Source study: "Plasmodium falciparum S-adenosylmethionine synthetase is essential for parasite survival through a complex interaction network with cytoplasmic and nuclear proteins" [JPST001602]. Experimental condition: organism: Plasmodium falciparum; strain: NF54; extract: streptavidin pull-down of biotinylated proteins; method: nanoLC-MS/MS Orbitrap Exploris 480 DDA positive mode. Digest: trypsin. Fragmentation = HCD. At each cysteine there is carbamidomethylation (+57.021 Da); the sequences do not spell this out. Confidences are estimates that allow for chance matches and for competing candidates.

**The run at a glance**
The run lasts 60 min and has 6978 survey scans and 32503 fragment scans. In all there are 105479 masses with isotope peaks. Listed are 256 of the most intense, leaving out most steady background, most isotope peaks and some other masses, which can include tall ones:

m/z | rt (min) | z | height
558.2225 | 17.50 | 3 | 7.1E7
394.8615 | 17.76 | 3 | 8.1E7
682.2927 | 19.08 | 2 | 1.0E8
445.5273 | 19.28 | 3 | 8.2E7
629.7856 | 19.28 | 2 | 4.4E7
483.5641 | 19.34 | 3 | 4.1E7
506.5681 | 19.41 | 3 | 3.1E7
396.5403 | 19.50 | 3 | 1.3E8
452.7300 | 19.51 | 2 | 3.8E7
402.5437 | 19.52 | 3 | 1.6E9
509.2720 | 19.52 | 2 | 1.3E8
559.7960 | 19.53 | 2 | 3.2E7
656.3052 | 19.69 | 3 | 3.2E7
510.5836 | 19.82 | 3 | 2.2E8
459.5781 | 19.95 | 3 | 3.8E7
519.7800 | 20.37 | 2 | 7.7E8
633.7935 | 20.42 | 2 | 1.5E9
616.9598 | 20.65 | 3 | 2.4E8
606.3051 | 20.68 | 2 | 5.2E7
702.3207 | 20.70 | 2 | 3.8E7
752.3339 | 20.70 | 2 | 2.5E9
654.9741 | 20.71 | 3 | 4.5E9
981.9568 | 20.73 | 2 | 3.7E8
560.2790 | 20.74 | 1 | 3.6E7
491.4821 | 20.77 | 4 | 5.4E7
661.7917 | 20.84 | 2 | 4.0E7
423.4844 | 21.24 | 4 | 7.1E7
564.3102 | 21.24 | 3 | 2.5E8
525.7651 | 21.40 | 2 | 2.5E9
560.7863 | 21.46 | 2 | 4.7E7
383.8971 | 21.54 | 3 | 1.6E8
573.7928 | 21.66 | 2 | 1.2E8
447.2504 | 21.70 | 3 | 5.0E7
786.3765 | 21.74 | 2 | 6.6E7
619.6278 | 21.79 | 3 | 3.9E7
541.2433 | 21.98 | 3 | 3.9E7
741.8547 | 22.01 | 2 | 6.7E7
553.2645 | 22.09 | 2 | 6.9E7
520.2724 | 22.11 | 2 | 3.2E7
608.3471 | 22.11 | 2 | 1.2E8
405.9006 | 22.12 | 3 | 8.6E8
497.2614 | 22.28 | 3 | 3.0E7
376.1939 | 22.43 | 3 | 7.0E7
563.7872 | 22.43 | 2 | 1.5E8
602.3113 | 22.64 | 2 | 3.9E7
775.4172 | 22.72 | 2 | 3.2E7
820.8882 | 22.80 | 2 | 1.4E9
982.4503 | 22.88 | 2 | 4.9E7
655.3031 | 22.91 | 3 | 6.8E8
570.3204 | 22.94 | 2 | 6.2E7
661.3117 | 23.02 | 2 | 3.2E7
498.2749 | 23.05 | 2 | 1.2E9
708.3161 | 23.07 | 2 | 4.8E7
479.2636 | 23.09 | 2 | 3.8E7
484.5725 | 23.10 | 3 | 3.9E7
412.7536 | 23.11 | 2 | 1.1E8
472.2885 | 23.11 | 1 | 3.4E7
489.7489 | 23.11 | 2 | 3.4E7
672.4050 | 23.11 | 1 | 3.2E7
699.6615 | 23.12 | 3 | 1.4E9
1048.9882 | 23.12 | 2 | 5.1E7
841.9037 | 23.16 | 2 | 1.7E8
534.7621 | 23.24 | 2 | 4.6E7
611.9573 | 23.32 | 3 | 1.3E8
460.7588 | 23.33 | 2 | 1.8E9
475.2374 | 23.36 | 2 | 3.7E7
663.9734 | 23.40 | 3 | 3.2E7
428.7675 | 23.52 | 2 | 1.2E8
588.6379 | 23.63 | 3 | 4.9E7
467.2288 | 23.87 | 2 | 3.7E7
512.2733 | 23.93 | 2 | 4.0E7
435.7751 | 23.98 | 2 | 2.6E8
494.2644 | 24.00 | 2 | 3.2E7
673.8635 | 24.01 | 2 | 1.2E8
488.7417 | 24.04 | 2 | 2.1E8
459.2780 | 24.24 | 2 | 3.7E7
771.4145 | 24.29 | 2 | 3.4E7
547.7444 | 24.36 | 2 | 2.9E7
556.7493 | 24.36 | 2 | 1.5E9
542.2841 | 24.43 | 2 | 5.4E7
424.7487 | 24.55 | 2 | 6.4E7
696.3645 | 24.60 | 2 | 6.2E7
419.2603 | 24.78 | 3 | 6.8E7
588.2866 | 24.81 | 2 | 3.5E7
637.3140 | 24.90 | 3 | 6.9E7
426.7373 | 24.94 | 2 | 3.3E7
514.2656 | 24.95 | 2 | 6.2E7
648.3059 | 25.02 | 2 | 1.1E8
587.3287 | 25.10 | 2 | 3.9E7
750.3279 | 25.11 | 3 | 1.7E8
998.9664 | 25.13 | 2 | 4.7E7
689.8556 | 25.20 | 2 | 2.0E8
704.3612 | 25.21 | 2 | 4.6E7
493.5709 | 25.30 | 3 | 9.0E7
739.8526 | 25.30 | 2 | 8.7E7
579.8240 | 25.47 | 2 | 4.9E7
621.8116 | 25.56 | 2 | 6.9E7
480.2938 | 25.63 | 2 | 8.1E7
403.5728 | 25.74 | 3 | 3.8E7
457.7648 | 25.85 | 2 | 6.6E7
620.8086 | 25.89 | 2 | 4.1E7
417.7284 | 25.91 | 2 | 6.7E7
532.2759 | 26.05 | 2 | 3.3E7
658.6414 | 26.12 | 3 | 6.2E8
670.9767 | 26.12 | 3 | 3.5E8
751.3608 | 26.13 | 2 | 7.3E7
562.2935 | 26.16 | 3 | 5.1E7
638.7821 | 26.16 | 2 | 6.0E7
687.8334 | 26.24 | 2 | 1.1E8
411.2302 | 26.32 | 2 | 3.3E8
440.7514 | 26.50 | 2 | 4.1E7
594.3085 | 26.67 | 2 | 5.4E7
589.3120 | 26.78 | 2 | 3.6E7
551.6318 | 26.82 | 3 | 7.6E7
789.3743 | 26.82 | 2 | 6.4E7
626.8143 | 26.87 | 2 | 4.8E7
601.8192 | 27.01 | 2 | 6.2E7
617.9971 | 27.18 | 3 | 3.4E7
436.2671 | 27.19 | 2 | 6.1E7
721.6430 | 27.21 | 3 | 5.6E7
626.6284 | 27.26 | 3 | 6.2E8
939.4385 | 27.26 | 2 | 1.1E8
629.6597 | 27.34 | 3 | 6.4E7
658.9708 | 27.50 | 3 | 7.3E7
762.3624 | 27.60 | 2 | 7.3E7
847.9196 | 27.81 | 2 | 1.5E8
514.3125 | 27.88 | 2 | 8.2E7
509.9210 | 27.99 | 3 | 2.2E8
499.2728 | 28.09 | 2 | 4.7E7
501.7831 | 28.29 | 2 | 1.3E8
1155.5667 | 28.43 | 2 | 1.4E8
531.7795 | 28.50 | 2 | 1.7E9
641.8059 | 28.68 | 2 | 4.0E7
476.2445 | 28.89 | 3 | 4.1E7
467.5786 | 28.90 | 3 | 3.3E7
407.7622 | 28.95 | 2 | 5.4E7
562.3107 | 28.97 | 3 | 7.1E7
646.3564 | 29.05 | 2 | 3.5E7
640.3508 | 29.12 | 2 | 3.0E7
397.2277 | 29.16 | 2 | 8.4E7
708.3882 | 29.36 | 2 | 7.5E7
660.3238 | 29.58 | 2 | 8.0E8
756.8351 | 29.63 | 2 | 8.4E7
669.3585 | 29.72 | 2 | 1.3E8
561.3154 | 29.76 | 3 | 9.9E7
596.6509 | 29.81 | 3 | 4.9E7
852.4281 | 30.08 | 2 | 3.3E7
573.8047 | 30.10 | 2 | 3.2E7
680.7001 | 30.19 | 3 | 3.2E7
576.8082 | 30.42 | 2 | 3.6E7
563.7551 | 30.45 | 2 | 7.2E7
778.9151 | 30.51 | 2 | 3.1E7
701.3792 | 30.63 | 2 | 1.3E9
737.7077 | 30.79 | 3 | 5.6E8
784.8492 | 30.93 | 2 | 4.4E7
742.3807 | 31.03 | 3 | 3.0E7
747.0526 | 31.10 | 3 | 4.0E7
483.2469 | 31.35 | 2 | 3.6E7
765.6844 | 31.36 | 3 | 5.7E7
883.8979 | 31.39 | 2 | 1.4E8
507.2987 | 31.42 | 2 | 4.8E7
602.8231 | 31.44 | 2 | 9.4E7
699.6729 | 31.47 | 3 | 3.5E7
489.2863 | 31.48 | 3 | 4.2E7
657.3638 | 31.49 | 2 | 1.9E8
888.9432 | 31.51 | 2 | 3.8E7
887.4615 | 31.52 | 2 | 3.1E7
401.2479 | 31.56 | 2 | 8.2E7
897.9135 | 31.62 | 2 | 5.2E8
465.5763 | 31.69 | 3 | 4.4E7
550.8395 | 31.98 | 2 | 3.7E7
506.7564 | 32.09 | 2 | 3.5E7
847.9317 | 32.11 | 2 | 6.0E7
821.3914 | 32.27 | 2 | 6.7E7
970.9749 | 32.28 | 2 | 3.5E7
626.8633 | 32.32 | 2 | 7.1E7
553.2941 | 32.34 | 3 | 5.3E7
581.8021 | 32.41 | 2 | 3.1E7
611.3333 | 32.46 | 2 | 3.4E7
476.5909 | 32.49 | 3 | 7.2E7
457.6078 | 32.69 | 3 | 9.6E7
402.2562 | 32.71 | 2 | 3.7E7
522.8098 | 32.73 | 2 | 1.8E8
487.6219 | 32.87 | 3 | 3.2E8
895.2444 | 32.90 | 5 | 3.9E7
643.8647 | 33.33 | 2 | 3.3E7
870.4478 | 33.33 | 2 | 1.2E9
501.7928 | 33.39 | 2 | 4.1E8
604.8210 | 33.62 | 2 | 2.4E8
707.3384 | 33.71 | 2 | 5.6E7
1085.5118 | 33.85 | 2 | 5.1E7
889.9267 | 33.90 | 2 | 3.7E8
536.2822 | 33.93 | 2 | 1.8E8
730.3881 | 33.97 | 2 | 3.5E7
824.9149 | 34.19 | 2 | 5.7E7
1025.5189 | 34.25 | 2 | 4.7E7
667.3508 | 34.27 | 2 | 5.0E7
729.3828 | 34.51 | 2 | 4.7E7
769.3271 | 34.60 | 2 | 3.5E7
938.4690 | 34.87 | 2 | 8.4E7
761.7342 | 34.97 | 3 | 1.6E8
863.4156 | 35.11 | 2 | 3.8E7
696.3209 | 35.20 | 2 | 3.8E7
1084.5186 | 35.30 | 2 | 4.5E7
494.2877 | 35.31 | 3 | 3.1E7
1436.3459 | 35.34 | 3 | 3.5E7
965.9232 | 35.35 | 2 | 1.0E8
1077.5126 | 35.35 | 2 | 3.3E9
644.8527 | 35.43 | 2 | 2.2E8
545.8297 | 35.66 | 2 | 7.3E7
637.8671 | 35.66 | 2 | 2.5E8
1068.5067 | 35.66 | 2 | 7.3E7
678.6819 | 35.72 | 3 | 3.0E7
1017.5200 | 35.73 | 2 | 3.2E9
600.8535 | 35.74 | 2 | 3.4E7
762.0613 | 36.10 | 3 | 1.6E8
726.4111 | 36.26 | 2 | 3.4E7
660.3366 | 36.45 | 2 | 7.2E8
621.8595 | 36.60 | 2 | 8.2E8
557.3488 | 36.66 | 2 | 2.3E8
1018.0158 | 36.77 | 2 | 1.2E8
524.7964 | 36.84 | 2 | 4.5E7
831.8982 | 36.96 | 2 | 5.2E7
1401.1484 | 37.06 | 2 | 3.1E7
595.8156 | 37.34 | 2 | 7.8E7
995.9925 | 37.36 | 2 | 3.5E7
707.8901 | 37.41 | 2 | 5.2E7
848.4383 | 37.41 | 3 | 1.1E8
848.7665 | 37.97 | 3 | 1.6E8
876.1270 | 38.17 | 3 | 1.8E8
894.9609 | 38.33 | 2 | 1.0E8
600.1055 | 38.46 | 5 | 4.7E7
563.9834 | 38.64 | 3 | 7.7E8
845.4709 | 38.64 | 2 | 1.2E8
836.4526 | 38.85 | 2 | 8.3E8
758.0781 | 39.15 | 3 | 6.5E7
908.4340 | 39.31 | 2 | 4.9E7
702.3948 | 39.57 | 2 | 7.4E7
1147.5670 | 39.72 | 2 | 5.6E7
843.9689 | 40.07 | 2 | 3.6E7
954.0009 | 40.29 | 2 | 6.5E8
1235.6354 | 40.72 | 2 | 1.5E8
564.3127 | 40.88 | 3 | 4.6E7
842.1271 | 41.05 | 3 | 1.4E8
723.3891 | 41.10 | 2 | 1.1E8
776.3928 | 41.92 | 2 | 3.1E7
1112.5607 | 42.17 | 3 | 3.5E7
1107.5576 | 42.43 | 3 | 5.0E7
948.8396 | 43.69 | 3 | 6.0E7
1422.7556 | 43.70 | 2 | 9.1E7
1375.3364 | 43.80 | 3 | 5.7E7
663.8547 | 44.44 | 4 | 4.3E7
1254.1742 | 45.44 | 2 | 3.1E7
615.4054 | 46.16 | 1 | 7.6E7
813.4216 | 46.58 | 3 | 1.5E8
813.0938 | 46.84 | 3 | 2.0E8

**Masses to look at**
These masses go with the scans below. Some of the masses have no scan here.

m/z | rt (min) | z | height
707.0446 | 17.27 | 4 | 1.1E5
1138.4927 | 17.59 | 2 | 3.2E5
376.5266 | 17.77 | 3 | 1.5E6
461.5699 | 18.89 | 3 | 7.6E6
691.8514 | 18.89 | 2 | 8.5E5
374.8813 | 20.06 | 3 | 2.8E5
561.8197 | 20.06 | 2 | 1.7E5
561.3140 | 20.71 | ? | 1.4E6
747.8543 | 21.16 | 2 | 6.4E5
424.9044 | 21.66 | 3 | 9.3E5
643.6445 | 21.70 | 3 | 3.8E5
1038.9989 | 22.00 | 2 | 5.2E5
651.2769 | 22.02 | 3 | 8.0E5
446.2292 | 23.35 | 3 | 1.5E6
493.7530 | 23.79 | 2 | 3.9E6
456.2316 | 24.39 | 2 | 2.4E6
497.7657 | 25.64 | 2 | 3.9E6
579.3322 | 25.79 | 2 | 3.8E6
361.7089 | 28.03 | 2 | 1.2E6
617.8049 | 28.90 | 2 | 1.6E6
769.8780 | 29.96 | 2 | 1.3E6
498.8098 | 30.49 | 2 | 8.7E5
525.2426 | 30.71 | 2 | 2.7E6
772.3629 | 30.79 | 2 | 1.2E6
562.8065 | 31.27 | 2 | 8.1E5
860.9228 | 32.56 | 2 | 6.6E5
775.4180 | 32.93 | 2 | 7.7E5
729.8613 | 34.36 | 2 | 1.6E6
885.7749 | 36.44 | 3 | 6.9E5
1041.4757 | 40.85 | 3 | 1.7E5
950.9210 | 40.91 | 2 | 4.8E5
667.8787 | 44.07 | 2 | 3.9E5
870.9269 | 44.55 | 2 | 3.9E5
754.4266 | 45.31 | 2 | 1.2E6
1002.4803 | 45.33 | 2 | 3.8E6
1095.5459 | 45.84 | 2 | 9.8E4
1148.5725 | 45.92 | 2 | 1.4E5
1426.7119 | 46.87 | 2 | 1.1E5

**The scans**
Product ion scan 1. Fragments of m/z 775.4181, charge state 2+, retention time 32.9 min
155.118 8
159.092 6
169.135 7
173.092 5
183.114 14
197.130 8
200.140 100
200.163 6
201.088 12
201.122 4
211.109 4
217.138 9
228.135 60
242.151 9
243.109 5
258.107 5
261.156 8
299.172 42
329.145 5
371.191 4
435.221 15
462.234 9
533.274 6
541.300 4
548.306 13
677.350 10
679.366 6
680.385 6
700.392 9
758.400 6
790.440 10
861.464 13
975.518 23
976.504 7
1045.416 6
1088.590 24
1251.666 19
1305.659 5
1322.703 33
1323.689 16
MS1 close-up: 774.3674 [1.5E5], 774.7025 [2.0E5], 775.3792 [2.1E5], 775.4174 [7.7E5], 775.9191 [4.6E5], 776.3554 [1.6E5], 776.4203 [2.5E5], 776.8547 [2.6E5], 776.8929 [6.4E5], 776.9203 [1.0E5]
Proposed sequence: NIAYINALELSSNK (secure, 99%)
Fragment annotation: 183.114 internal LS-H2O; 200.140 a2+; 201.122 internal LS; 211.109 b2-NH3+; 228.135 b2+; 261.156 y2+; 299.172 b3+; 435.221 y4+; 462.234 b4+; 548.306 y5+; 677.350 y6+; 790.440 y7+; 861.464 y8+; 975.518 y9+; 1088.590 y10+; 1251.666 y11+; 1305.659 y12-NH3+; 1322.703 y12+

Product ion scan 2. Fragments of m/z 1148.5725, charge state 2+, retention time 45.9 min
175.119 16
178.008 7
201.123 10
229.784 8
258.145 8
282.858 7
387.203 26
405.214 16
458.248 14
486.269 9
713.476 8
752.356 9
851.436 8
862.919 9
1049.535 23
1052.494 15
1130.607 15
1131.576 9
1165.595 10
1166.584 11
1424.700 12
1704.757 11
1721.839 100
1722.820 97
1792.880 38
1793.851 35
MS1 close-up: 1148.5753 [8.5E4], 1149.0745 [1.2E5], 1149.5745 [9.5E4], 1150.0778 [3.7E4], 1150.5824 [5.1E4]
Proposed sequence: FGVTVAPAECVLSNVSEVFDR (probable, 90%)
Fragment annotation: 175.119 y1+; 258.145 internal GVT; 387.203 b4-H2O+; 405.214 b4+; 486.269 b5-H2O+; 752.356 y6+; 851.436 y7+; 1052.494 y9+; 1131.576 b11+; 1165.595 y10+; 1424.700 y12+; 1704.757 y15-NH3+; 1721.839 y15+; 1792.880 y16+

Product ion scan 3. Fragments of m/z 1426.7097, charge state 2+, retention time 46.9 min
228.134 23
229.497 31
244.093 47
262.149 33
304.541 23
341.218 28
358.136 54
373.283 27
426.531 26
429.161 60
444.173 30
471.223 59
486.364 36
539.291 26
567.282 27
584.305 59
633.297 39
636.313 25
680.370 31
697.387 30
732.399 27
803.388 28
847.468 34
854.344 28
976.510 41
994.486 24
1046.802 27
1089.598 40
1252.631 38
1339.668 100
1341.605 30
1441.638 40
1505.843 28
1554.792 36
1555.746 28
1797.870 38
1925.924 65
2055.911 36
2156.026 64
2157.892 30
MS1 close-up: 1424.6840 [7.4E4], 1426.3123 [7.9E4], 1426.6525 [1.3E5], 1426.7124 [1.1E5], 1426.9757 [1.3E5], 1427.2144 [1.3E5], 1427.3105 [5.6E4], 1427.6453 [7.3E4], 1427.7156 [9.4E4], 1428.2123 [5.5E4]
Proposed sequence: IINENITEEENTISYLEDMDILLK (probable, 90%)
Fragment annotation: 228.134 internal IN; 244.093 internal NE; 341.218 b3+; 358.136 internal NEN; 373.283 y3+; 486.364 y4+; 567.282 b5-NH3+; 584.305 b5+; 680.370 b6-NH3+; 697.387 b6+; 847.468 y7+; 976.510 y8+; 1089.598 y9+; 1252.631 y10+; 1339.668 y11+; 1925.924 y16+; 2156.026 y18+

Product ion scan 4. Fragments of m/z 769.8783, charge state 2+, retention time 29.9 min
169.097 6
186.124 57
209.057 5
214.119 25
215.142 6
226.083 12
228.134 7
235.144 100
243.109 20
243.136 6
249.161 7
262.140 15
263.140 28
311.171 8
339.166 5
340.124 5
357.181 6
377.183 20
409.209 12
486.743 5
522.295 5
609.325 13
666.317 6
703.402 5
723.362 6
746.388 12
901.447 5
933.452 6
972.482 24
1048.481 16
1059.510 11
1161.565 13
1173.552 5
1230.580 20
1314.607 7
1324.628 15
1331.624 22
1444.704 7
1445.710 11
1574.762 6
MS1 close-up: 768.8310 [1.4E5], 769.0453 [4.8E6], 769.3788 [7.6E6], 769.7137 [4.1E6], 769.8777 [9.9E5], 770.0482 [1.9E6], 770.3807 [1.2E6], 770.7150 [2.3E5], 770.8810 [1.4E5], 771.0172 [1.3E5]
Proposed sequence: NVYLDDDTLDNLK as its M+1 isotope (probable, 90%)
Fragment annotation: 186.124 a2+; 214.119 b2+; 377.183 b3+; 703.402 y6+; 933.452 y8+; 1048.481 y9+; 1161.565 y10+; 1324.628 y11+

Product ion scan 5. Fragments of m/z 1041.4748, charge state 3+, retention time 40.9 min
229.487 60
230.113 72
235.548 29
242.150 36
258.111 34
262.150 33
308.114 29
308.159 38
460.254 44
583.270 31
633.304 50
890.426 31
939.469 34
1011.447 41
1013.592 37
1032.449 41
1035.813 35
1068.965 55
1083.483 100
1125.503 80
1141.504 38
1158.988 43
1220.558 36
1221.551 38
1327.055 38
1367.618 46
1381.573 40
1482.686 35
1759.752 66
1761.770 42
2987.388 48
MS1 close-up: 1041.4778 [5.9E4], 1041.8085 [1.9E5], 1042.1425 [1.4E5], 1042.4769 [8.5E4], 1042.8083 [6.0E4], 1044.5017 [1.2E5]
Proposed sequence: QTIQECIIDYVDYNFHSQMYNSPTR (probable, 90%)
Fragment annotation: 230.113 b2+; 242.150 internal IQ; 258.111 internal QE; 460.254 y4+; 583.270 b5-NH3+; 1011.447 y16++; 1035.813 precursor-NH3+++; 1068.965 y17++; 1083.483 y9+; 1125.503 y18++; 1220.558 y10+; 1367.618 y11+; 1759.752 y14+

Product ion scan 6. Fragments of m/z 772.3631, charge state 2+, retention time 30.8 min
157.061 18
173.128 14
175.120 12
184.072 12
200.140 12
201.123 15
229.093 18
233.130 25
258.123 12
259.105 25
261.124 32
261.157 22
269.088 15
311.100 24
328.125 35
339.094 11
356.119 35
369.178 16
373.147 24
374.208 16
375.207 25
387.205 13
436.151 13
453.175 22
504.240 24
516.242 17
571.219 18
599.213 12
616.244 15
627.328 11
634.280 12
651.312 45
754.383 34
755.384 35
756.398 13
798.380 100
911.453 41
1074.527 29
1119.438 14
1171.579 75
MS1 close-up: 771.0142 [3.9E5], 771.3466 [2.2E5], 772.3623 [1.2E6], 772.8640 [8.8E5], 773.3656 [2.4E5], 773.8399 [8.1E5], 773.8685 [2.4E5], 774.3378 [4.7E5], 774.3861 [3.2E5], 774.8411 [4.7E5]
Proposed sequence: SGNNPYIFFENNK (secure, 99%)
Fragment annotation: 229.093 internal NN; 233.130 internal PY-CO; 259.105 b3+; 261.124 internal PY; 261.157 y2+; 356.119 b4-NH3+; 373.147 b4+; 374.208 internal PYI; 453.175 b5-NH3+; 504.240 y4+; 616.244 b6-NH3+; 634.280 y5-NH3+; 651.312 y5+; 798.380 y6+; 911.453 y7+; 1074.527 y8+; 1171.579 y9+

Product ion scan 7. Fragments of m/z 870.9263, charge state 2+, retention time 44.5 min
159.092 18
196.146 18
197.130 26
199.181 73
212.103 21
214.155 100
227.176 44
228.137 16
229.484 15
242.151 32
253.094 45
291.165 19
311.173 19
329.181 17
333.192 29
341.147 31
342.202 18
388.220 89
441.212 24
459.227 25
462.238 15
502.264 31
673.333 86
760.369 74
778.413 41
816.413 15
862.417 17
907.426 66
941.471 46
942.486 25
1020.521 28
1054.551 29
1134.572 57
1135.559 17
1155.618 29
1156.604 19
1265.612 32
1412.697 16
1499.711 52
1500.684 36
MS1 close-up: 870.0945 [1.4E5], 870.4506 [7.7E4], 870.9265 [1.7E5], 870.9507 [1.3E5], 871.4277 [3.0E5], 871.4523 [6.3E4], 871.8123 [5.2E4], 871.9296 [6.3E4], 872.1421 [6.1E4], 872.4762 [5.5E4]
Proposed sequence: QISFMNIFSPNEWK (secure, 99%)
Fragment annotation: 159.092 imm. W; 212.103 internal PN; 214.155 a2+; 228.137 internal NI; 242.151 b2+; 311.173 b3-H2O+; 329.181 b3+; 333.192 y2+; 341.147 internal PNE; 459.227 b4-NH3+; 462.238 y3+; 673.333 y5+; 760.369 y6+; 816.413 b7-H2O+; 862.417 precursor-NH3++; 907.426 y7+; 1020.521 y8+; 1134.572 y9+; 1265.612 y10+; 1412.697 y11+; 1499.711 y12+
Probable second peptide in the scan: LLDNETLYYLNPSGK [z=2] - 227.176 b2+; 342.202 b3+; 388.220 y4+; 502.264 y5+; 778.413 y7+; 1155.618 y10+

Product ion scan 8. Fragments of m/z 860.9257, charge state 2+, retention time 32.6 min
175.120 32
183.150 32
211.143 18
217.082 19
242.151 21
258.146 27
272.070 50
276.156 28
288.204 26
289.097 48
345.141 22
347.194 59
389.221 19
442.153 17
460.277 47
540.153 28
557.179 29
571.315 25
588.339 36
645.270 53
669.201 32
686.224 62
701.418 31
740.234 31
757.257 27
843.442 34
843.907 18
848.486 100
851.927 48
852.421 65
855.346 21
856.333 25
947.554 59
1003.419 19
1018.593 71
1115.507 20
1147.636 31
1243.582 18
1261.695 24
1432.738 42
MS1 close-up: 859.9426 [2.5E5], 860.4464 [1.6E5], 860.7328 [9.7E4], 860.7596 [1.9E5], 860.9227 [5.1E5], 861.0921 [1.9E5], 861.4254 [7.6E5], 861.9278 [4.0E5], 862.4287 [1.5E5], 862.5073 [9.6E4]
Proposed sequence: QCGNNEAVFLQLAEK (secure, 99%)
Fragment annotation: 242.151 internal LQ; 258.146 y2-H2O+; 272.070 b2-NH3+; 276.156 y2+; 289.097 b2+; 347.194 y3+; 389.221 internal FLQ; 442.153 b4-H2O+; 460.277 y4+; 557.179 b5-NH3+; 571.315 y5-NH3+; 588.339 y5+; 686.224 b6-NH3+; 701.418 y6+; 757.257 b7-NH3+; 848.486 y7+; 851.927 precursor-H2O++; 852.421 precursor-NH3++; 855.346 b8-H2O+; 856.333 b8-NH3+; 947.554 y8+; 1018.593 y9+; 1115.507 b10-H2O+; 1147.636 y10+; 1261.695 y11+; 1432.738 y13+

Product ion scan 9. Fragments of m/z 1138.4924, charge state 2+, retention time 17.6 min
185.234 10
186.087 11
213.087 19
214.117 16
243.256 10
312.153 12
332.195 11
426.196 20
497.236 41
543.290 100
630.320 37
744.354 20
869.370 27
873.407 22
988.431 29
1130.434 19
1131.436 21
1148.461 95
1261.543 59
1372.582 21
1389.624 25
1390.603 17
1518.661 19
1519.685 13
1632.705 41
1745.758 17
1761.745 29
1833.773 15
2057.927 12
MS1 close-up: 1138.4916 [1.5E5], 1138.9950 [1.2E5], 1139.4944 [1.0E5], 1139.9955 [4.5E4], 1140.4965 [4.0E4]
Proposed sequence: ETVNAENEQICDENSPNNAK (secure, 99%)
Fragment annotation: 186.087 internal NA; 213.087 b2-H2O+; 214.117 internal VN; 312.153 b3-H2O+; 332.195 y3+; 426.196 b4-H2O+; 497.236 b5-H2O+; 543.290 y5+; 630.320 y6+; 744.354 y7+; 869.370 b8-H2O+; 873.407 y8+; 988.431 y9+; 1130.434 y10-H2O+; 1131.436 y10-NH3+; 1148.461 y10+; 1261.543 y11+; 1372.582 y12-NH3+; 1389.624 y12+; 1518.661 y13+; 1632.705 y14+; 1761.745 y15+

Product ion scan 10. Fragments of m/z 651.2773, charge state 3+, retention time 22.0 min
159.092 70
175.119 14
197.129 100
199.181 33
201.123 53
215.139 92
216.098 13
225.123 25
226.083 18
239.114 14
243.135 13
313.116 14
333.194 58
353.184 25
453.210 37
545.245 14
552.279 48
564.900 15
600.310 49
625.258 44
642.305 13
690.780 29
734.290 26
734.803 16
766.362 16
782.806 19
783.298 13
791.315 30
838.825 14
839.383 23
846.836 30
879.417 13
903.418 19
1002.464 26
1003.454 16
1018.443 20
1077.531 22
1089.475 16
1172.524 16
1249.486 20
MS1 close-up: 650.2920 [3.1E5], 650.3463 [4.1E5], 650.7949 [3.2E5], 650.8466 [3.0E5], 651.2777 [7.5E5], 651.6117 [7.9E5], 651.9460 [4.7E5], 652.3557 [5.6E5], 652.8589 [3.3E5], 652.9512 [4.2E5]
Proposed sequence: ELQNSMCADHCSSVWK (secure, 99%)
Fragment annotation: 159.092 imm. W; 215.139 a2+; 225.123 b2-H2O+; 243.135 b2+; 333.194 y2+; 353.184 b3-H2O+; 545.245 y9++; 625.258 y10++; 690.780 y11++; 734.290 y12++; 766.362 y6+; 782.806 y13-NH3++; 791.315 y13++; 846.836 y14-NH3++; 903.418 y7+; 1018.443 y8+; 1089.475 y9+

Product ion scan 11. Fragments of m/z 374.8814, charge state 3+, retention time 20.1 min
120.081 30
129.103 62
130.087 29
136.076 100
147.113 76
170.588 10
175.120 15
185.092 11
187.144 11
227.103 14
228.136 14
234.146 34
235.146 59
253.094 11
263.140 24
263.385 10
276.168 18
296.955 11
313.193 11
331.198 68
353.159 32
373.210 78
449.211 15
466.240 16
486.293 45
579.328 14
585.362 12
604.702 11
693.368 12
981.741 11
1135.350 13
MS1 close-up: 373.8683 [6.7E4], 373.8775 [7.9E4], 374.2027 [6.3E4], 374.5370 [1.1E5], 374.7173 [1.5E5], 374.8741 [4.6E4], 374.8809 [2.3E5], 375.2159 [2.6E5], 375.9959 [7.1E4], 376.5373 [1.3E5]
Proposed sequence: TNHLINVPSK (secure, 99%)
Fragment annotation: 129.103 y1-H2O+; 130.087 y1-NH3+; 147.113 y1+; 234.146 y2+; 331.198 y3+; 353.159 b3+; 449.211 b4-NH3+; 466.240 b4+; 579.328 b5+; 693.368 b6+

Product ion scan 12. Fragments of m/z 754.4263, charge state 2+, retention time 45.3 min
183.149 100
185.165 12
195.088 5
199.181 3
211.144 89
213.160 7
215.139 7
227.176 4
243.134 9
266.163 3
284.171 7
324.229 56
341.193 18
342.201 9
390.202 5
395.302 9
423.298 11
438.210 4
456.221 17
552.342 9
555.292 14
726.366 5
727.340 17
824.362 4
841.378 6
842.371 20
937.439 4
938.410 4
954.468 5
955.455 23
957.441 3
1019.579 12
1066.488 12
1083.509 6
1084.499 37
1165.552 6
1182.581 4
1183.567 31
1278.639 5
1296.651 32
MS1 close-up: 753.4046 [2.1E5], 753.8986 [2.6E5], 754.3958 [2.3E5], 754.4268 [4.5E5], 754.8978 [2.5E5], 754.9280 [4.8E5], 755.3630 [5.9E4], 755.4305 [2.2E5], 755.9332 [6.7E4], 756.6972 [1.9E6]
Proposed sequence: ELFVPTISVLDFK (probable, 90%)
Fragment annotation: 215.139 a2+; 243.134 b2+; 390.202 b3+; 1019.579 y9+

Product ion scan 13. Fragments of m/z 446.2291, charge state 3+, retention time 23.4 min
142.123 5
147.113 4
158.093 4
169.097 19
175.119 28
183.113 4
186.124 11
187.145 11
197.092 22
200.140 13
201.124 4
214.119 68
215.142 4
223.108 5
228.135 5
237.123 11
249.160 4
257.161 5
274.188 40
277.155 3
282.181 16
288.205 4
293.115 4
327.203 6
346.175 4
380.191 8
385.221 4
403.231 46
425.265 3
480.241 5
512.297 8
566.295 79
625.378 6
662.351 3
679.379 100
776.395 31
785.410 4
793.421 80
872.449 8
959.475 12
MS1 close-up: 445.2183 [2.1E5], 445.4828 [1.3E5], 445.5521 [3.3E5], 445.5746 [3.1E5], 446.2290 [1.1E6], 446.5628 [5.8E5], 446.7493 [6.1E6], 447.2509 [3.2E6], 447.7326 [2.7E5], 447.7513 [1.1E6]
Proposed sequence: LTYSSCLSHLR (probable, 90%)
Fragment annotation: 158.093 y1-NH3+; 175.119 y1+; 187.145 a2+; 215.142 b2+; 288.205 y2+; 425.265 y3+; 480.241 y8++; 512.297 y4+; 625.378 y5+; 785.410 y6+; 872.449 y7+; 959.475 y8+
Probable second peptide in the scan: VNLYEVR [z=2] - 214.119 b2+; 274.188 y2+; 327.203 b3+; 403.231 y3+; 566.295 y4+; 679.379 y5+; 793.421 y6+

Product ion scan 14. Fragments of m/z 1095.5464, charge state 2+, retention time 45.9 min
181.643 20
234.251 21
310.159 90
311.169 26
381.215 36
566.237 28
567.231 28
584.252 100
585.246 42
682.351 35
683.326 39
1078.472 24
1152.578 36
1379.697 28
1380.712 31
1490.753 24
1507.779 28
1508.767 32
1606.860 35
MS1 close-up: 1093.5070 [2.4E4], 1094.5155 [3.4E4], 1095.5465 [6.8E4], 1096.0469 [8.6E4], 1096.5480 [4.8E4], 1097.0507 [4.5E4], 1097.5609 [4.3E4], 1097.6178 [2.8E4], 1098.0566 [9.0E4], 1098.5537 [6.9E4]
Proposed sequence: NDK[+226.0776]VQNLEDIISDVSFK (uncertain, 40%)
Fragment annotation: 381.215 y3+; 566.237 b3-H2O+; 567.231 b3-NH3+; 584.252 b3+; 682.351 y6+; 683.326 b4+; 1152.578 y10+; 1379.697 y12+; 1380.712 y12+ isotope; 1490.753 b11-H2O+; 1507.779 y13+; 1508.767 b11+; 1606.860 y14+

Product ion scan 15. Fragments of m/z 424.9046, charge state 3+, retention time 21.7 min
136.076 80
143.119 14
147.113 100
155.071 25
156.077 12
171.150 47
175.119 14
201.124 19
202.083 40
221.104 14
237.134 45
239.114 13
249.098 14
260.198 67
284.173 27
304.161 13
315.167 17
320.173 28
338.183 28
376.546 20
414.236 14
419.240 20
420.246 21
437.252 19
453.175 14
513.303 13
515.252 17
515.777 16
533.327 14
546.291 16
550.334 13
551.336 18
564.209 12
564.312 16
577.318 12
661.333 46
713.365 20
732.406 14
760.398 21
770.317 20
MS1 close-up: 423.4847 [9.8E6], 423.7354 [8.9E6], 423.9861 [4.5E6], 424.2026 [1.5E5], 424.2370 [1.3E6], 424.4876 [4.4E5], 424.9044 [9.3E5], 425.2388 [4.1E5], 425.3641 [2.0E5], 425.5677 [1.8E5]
Proposed sequence: VVSNIVYVDHK (secure, 99%)
Fragment annotation: 136.076 imm. Y; 147.113 y1+; 171.150 a2+; 284.173 y2+; 315.167 internal SNI; 414.236 internal VSNI; 437.252 y7++; 513.303 b5+; 661.333 y5+; 760.398 y6+

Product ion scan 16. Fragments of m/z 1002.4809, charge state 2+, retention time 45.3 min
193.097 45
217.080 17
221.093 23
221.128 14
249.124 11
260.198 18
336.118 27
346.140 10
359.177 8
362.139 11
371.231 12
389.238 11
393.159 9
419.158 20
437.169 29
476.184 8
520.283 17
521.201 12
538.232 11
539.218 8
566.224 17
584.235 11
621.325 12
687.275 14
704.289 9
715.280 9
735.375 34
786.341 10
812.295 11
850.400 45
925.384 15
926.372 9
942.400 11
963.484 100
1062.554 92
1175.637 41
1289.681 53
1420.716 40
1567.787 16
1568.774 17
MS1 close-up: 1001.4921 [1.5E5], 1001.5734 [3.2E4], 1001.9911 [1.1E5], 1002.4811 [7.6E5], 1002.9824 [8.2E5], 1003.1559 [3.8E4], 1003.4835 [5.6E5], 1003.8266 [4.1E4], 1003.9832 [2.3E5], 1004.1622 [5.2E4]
Proposed sequence: GYDTFMNLVLDNTMEIK (secure, 99%)
Fragment annotation: 193.097 a2+; 217.080 internal DT; 221.093 b2+; 221.128 internal TF-CO; 249.124 internal TF; 260.198 y2+; 336.118 b3+; 359.177 internal MNL; 362.139 internal TME; 371.231 y3-H2O+; 389.238 y3+; 393.159 internal FMN; 419.158 b4-H2O+; 437.169 b4+; 476.184 internal NTME; 520.283 y4+; 566.224 b5-H2O+; 584.235 b5+; 621.325 y5+; 715.280 b6+; 735.375 y6+; 812.295 b7-NH3+; 850.400 y7+; 925.384 b8-NH3+; 942.400 b8+; 963.484 y8+; 1062.554 y9+; 1175.637 y10+; 1289.681 y11+; 1420.716 y12+; 1567.787 y13+

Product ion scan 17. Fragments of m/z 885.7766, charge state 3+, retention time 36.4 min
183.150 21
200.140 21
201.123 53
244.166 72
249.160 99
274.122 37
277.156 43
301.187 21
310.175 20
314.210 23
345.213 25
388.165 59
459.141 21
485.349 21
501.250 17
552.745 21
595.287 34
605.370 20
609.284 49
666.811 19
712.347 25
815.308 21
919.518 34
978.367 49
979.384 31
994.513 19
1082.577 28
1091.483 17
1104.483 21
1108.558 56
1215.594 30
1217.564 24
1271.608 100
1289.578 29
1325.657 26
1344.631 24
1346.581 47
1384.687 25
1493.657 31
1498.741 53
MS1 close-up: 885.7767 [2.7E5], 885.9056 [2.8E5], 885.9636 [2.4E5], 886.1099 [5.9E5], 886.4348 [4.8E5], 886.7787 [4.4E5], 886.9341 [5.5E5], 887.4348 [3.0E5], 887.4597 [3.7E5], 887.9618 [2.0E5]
Proposed sequence: IPSYNIHYDNINEYSNIFLTPK (probable, 90%)
Fragment annotation: 183.150 a2+; 244.166 y2+; 345.213 y3+; 605.370 y5+; 609.284 b10++; 919.518 y8+; 1082.577 y9+; 1217.564 b10+; 1271.608 y21++; 1325.657 y11+
Probable second peptide in the scan: ICNLYNDDLLDIYK [z=2] - 274.122 b2+; 310.175 y2+; 388.165 b3+; 501.250 b4+; 994.513 y8+; 1108.558 y9+; 1498.741 y12+

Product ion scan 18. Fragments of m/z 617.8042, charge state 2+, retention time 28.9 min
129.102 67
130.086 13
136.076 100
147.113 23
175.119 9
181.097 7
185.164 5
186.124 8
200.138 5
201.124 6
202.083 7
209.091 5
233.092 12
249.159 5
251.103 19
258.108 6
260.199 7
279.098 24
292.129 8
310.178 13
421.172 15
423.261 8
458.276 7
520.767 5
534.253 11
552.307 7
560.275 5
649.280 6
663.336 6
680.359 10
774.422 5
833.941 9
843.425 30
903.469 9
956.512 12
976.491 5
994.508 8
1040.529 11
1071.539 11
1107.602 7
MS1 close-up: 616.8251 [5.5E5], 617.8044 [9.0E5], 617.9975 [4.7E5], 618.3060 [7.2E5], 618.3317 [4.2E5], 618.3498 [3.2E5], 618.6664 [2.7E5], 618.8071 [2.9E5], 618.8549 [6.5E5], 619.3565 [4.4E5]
Proposed sequence: YDIYQEIYK (secure, 99%)
Fragment annotation: 129.102 y1-H2O+; 130.086 y1-NH3+; 136.076 imm. Y; 147.113 y1+; 251.103 a2+; 258.108 internal QE; 279.098 b2+; 292.129 internal YQ; 310.178 y2+; 421.172 internal YQE; 423.261 y3+; 552.307 y4+; 663.336 y5-NH3+; 680.359 y5+; 843.425 y6+; 956.512 y7+; 1071.539 y8+

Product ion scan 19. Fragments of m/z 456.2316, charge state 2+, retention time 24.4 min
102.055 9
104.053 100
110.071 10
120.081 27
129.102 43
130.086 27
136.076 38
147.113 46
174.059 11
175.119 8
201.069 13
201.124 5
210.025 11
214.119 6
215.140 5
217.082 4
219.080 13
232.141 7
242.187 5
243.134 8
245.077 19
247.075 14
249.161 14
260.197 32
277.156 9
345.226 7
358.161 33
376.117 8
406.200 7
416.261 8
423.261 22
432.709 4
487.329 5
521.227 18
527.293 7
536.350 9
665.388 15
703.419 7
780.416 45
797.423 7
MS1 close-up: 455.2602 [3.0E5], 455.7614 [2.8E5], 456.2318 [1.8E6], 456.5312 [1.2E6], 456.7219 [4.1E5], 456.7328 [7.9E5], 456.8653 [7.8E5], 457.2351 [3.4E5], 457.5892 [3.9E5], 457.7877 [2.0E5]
Proposed sequence: MDEIYIK (secure, 98%)
Fragment annotation: 102.055 imm. E; 104.053 imm. M; 129.102 y1-H2O+; 130.086 y1-NH3+; 136.076 imm. Y; 147.113 y1+; 215.140 internal EI-CO; 217.082 internal DE-CO; 219.080 a2+; 242.187 y2-H2O+; 243.134 internal EI; 245.077 internal DE; 247.075 b2+; 249.161 internal IY-CO; 260.197 y2+; 277.156 internal IY; 358.161 internal DEI; 376.117 b3+; 406.200 internal EIY; 423.261 y3+; 521.227 internal DEIY; 536.350 y4+; 665.388 y5+; 780.416 y6+

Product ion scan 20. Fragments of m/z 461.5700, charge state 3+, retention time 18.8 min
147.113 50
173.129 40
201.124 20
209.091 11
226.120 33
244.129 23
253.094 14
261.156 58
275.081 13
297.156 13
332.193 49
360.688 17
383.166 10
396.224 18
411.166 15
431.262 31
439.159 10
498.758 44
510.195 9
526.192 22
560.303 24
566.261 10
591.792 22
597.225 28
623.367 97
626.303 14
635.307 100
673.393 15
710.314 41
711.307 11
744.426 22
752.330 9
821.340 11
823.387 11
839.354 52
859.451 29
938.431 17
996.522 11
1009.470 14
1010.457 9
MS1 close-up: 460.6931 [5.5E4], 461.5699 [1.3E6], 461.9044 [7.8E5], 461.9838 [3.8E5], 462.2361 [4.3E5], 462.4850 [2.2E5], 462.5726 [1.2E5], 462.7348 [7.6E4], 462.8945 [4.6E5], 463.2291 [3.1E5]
Proposed sequence: LSGEHDALEVANK (secure, 99%)
Fragment annotation: 147.113 y1+; 173.129 a2+; 201.124 b2+; 244.129 y2-NH3+; 253.094 internal HD; 261.156 y2+; 332.193 y3+; 411.166 internal SGEH; 431.262 y4+; 439.159 internal GEHD; 498.758 y9++; 560.303 y5+; 591.792 y11++; 626.303 y12-H2O++; 635.307 y12++; 673.393 y6+; 710.314 b7+; 744.426 y7+; 859.451 y8+; 996.522 y9+

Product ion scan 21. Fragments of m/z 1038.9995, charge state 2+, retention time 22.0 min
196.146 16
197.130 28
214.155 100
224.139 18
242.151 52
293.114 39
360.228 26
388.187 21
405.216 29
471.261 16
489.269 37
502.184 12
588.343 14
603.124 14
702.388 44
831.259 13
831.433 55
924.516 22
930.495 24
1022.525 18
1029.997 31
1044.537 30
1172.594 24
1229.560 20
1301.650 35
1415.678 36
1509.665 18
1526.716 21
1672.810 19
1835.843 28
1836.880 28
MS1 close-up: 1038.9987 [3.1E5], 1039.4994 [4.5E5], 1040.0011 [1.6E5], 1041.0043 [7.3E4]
Proposed sequence: QIYEQNEQNVENVENVK (secure, 99%)
Fragment annotation: 214.155 a2+; 224.139 b2-H2O+; 242.151 b2+; 293.114 internal YE; 360.228 y3+; 388.187 b3-NH3+; 405.216 b3+; 471.261 y4-H2O+; 489.269 y4+; 588.343 y5+; 702.388 y6+; 831.433 y7+; 930.495 y8+; 1029.997 precursor-H2O++; 1044.537 y9+; 1172.594 y10+; 1229.560 b10-NH3+; 1301.650 y11+; 1415.678 y12+; 1526.716 y13-NH3+; 1672.810 y14+; 1835.843 y15+

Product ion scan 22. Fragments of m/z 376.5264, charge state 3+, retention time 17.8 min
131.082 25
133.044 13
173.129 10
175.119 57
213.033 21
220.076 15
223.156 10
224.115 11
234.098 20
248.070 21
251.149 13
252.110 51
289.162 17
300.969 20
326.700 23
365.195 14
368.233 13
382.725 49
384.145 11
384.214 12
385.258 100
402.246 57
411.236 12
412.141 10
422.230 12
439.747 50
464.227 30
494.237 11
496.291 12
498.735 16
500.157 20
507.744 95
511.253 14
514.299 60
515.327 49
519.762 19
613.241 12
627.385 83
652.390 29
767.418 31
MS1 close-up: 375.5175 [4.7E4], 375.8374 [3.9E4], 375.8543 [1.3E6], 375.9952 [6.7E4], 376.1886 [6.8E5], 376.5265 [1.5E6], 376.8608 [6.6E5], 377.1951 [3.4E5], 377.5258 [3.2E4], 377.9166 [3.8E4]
Proposed sequence: LSCDHIINR (secure, 99%)
Fragment annotation: 133.044 imm. C(cam); 173.129 a2+; 175.119 y1+; 289.162 y2+; 326.700 y5++; 384.214 y6++; 402.246 y3+; 464.227 y7++; 498.735 y8-H2O++; 500.157 internal SCDH; 507.744 y8++; 515.327 y4+; 613.241 b5+; 652.390 y5+; 767.418 y6+

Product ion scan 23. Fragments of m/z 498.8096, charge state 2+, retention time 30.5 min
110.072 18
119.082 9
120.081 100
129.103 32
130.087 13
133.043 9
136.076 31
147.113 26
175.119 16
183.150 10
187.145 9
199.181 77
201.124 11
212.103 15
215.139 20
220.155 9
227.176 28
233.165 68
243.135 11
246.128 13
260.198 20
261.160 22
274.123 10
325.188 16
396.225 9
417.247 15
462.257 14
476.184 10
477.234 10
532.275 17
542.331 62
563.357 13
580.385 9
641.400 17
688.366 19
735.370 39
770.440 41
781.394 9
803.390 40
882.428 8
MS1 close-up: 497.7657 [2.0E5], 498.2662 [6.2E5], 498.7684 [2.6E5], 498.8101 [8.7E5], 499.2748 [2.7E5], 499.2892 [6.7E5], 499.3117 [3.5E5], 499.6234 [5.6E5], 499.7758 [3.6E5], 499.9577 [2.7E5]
Proposed sequence: LLEVPNLAK (secure, 99%)
Fragment annotation: 129.103 y1-H2O+; 130.087 y1-NH3+; 147.113 y1+; 199.181 a2+; 201.124 y2-NH3+; 227.176 b2+; 325.188 internal PNL; 396.225 internal PNLA; 542.331 y5+; 641.400 y6+; 770.440 y7+

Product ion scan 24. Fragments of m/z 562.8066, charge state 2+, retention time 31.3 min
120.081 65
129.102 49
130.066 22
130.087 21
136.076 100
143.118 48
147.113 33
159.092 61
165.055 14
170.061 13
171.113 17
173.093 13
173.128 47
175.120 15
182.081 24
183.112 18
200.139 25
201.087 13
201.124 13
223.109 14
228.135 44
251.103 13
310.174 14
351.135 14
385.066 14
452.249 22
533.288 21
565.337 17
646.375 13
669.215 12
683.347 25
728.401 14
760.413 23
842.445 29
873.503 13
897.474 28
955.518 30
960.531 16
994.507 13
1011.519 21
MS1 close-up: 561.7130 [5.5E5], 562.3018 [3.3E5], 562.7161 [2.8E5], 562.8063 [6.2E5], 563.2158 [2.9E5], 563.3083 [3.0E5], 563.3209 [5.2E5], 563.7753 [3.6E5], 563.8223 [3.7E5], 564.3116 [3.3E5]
Proposed sequence: INTLMELYK (secure, 99%)
Fragment annotation: 129.102 y1-H2O+; 130.087 y1-NH3+; 136.076 imm. Y; 147.113 y1+; 200.139 a2+; 228.135 b2+; 310.174 y2+; 683.347 y5+; 897.474 y7+; 994.507 y8-NH3+; 1011.519 y8+
Probable second peptide in the scan: AVINYIGFTK [z=2] - 171.113 b2+; 452.249 y4+; 565.337 y5+; 728.401 y6+; 842.445 y7+

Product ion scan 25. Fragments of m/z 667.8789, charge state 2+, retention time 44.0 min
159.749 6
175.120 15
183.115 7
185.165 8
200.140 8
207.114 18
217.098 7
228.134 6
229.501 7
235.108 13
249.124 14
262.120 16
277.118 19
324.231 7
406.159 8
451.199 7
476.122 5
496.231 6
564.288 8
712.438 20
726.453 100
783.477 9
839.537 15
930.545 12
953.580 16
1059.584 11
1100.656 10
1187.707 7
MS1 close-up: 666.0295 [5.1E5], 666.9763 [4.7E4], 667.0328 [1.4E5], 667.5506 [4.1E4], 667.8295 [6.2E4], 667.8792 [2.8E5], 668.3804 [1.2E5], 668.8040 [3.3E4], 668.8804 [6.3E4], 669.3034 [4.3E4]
Proposed sequence: FSFNLPLLVER (secure, 99%)
Fragment annotation: 175.120 y1+; 200.140 internal NL-CO; 207.114 a2+; 217.098 b2-H2O+; 228.134 internal NL; 235.108 b2+; 262.120 internal FN; 324.231 internal LPL; 726.453 y6+; 839.537 y7+; 953.580 y8+; 1100.656 y9+

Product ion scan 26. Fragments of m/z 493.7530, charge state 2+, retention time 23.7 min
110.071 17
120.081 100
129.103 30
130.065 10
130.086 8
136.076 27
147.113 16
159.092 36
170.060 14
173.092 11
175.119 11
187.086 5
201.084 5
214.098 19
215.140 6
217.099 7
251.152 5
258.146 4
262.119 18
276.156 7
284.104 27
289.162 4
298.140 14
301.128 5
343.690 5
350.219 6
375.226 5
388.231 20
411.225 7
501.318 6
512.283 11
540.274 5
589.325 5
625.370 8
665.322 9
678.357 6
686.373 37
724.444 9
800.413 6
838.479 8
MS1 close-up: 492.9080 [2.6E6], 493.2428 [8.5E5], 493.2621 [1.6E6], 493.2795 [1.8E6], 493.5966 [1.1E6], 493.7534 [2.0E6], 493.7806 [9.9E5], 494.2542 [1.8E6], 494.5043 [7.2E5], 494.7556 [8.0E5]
Proposed sequence: WNPAEIEK (secure, 99%)
Fragment annotation: 129.103 y1-H2O+; 130.086 y1-NH3+; 147.113 y1+; 159.092 imm. W; 258.146 y2-H2O+; 276.156 y2+; 284.104 b2-NH3+; 298.140 internal PAE; 301.128 b2+; 343.690 y6++; 411.225 internal PAEI; 589.325 y5+; 686.373 y6+; 800.413 y7+
Probable second peptide in the scan: FNVLHVEK [z=2] - 262.119 b2+; 375.226 y3+; 512.283 y4+; 625.370 y5+; 838.479 y7+

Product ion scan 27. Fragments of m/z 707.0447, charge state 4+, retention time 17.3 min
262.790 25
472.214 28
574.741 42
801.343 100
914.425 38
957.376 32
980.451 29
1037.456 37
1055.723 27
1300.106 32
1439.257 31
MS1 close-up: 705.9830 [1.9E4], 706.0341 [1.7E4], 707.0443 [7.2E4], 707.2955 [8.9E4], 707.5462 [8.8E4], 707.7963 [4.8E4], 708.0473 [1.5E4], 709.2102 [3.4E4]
Proposed sequence: KNNDVDDINEEEDEEGNDEDTMKK (uncertain, 60%)
Fragment annotation: 472.214 b4+; 574.741 y10-H2O++; 801.343 b7+; 914.425 b8+; 980.451 y8+; 1037.456 y9+

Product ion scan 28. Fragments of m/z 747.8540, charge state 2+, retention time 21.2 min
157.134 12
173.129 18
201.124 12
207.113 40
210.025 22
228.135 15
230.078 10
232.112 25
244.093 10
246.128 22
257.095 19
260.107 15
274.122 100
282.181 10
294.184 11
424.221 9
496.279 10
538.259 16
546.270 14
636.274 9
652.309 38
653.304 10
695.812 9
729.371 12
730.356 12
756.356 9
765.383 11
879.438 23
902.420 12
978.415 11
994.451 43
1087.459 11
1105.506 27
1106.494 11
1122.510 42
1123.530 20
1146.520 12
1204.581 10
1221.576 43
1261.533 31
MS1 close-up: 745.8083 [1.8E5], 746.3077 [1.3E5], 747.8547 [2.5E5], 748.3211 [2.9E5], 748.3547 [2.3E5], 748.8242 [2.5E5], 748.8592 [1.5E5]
Proposed sequence: LCVQDNINNNYK (secure, 99%)
Fragment annotation: 228.135 internal VQ; 232.112 internal CV-CO; 244.093 internal QD; 246.128 a2+; 260.107 internal CV; 274.122 b2+; 424.221 y3+; 538.259 y4+; 652.309 y5+; 765.383 y6+; 879.438 y7+; 994.451 y8+; 1122.510 y9+; 1221.576 y10+

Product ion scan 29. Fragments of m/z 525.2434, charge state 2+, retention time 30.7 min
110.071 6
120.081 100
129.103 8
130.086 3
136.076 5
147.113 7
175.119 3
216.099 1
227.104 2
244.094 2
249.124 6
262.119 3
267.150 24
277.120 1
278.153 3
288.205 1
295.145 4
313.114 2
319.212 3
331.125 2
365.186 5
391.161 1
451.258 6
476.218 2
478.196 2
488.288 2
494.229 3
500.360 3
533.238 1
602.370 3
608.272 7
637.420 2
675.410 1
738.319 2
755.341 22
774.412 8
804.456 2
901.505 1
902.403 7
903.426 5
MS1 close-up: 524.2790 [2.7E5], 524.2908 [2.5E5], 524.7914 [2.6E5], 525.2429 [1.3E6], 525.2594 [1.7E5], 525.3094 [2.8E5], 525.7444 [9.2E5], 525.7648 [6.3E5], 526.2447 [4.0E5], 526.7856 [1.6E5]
Proposed sequence: FFFNESMK (secure, 99%)
Fragment annotation: 120.081 imm. F; 129.103 y1-H2O+; 130.086 y1-NH3+; 147.113 y1+; 216.099 internal NE-CO; 244.094 internal NE; 262.119 internal FN; 267.150 a2+; 278.153 y2+; 295.145 b2+; 313.114 internal NES-H2O; 331.125 internal NES; 365.186 y3+; 391.161 internal FNE; 476.218 y4-H2O+; 478.196 internal FNES; 494.229 y4+; 608.272 y5+; 738.319 y6-NH3+; 755.341 y6+; 902.403 y7+

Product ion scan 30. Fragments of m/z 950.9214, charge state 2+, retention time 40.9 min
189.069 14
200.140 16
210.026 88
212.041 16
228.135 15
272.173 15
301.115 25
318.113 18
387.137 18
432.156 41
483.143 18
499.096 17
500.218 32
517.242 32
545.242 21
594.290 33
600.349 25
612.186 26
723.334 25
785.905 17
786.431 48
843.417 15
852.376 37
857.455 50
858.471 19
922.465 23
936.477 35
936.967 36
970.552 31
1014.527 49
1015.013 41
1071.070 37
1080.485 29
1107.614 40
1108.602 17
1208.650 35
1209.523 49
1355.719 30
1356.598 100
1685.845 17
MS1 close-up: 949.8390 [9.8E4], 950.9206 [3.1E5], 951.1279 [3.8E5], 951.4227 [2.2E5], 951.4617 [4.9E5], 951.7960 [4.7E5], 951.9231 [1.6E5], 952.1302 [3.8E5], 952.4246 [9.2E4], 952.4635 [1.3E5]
Proposed sequence: MGENIFEEVEENFGEK (secure, 99%)
Fragment annotation: 189.069 b2+; 301.115 internal GEN; 318.113 b3+; 432.156 b4+; 517.242 a5+; 545.242 b5+; 594.290 y5+; 723.334 y6+; 852.376 y7+; 1080.485 y9+; 1209.523 y10+; 1356.598 y11+

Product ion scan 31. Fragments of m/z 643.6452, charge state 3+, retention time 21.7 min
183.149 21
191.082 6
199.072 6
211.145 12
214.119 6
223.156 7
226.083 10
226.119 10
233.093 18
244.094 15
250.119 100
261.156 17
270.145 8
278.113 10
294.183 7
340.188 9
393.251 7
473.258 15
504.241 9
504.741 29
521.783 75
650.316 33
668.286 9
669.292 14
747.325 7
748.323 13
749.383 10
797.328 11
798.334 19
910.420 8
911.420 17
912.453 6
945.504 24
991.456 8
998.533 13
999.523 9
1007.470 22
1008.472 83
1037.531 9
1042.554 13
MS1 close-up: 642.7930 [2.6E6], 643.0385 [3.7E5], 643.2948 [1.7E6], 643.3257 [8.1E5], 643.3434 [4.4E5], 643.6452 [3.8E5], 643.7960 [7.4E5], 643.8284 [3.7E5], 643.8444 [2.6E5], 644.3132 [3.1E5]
Proposed sequence: unknown

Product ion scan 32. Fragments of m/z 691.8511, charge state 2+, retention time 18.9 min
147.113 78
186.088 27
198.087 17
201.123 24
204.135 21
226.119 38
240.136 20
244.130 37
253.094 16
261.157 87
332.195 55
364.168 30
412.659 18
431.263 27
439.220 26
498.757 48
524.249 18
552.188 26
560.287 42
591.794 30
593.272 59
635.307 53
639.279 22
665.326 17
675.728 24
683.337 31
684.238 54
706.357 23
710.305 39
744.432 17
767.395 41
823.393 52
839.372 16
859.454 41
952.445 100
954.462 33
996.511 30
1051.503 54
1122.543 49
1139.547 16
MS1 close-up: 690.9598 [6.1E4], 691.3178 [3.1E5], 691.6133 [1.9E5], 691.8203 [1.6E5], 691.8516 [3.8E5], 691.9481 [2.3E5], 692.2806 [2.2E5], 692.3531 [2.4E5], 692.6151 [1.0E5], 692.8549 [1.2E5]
Same neutral mass as scan 20, in a different charge state and at about the same time. Recurring here: that scan's y3+, y4+, y7+, y8+, y9+, y9++, y11++ and y12++.
Proposed sequence: LSGEHDALEVANK (secure, 99%)
Fragment annotation: 147.113 y1+; 186.088 internal AN; 201.123 b2+; 240.136 b3-H2O+; 244.130 y2-NH3+; 253.094 internal HD; 261.157 y2+; 332.195 y3+; 431.263 y4+; 498.757 y9++; 524.249 b5+; 591.794 y11++; 635.307 y12++; 639.279 b6+; 683.337 precursor-NH3++; 710.305 b7+; 744.432 y7+; 823.393 b8+; 859.454 y8+; 952.445 b9+; 996.511 y9+; 1051.503 b10+; 1122.543 b11+

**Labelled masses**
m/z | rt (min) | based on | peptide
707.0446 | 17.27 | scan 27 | KNNDVDDINEEEDEEGNDEDTMKK (uncertain)
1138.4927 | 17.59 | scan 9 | ETVNAENEQICDENSPNNAK
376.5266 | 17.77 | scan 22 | LSCDHIINR
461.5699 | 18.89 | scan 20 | LSGEHDALEVANK
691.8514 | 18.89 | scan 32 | LSGEHDALEVANK
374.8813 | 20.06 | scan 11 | TNHLINVPSK
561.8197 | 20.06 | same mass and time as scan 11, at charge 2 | TNHLINVPSK
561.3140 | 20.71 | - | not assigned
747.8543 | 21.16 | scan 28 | LCVQDNINNNYK
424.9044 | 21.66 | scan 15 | VVSNIVYVDHK
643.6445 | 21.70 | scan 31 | not assigned
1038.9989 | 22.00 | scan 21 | QIYEQNEQNVENVENVK
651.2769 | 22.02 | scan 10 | ELQNSMCADHCSSVWK
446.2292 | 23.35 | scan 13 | LTYSSCLSHLR
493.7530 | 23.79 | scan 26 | WNPAEIEK
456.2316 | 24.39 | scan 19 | MDEIYIK
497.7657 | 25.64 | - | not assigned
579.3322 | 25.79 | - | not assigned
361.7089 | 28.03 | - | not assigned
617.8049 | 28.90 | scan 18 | YDIYQEIYK
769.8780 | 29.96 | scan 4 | NVYLDDDTLDNLK as its M+1 isotope
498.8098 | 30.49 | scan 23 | LLEVPNLAK
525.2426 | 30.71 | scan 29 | FFFNESMK
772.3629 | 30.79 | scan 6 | SGNNPYIFFENNK
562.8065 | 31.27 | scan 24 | INTLMELYK
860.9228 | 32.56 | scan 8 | QCGNNEAVFLQLAEK
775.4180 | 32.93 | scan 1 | NIAYINALELSSNK
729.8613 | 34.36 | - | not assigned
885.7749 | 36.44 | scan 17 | IPSYNIHYDNINEYSNIFLTPK
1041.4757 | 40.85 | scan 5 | QTIQECIIDYVDYNFHSQMYNSPTR
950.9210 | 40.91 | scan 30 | MGENIFEEVEENFGEK
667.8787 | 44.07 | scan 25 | FSFNLPLLVER
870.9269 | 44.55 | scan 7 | QISFMNIFSPNEWK
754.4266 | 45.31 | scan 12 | ELFVPTISVLDFK
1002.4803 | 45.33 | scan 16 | GYDTFMNLVLDNTMEIK
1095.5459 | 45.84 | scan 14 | NDK[+226.0776]VQNLEDIISDVSFK (only a guess)
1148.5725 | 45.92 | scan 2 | FGVTVAPAECVLSNVSEVFDR
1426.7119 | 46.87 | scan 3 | IINENITEEENTISYLEDMDILLK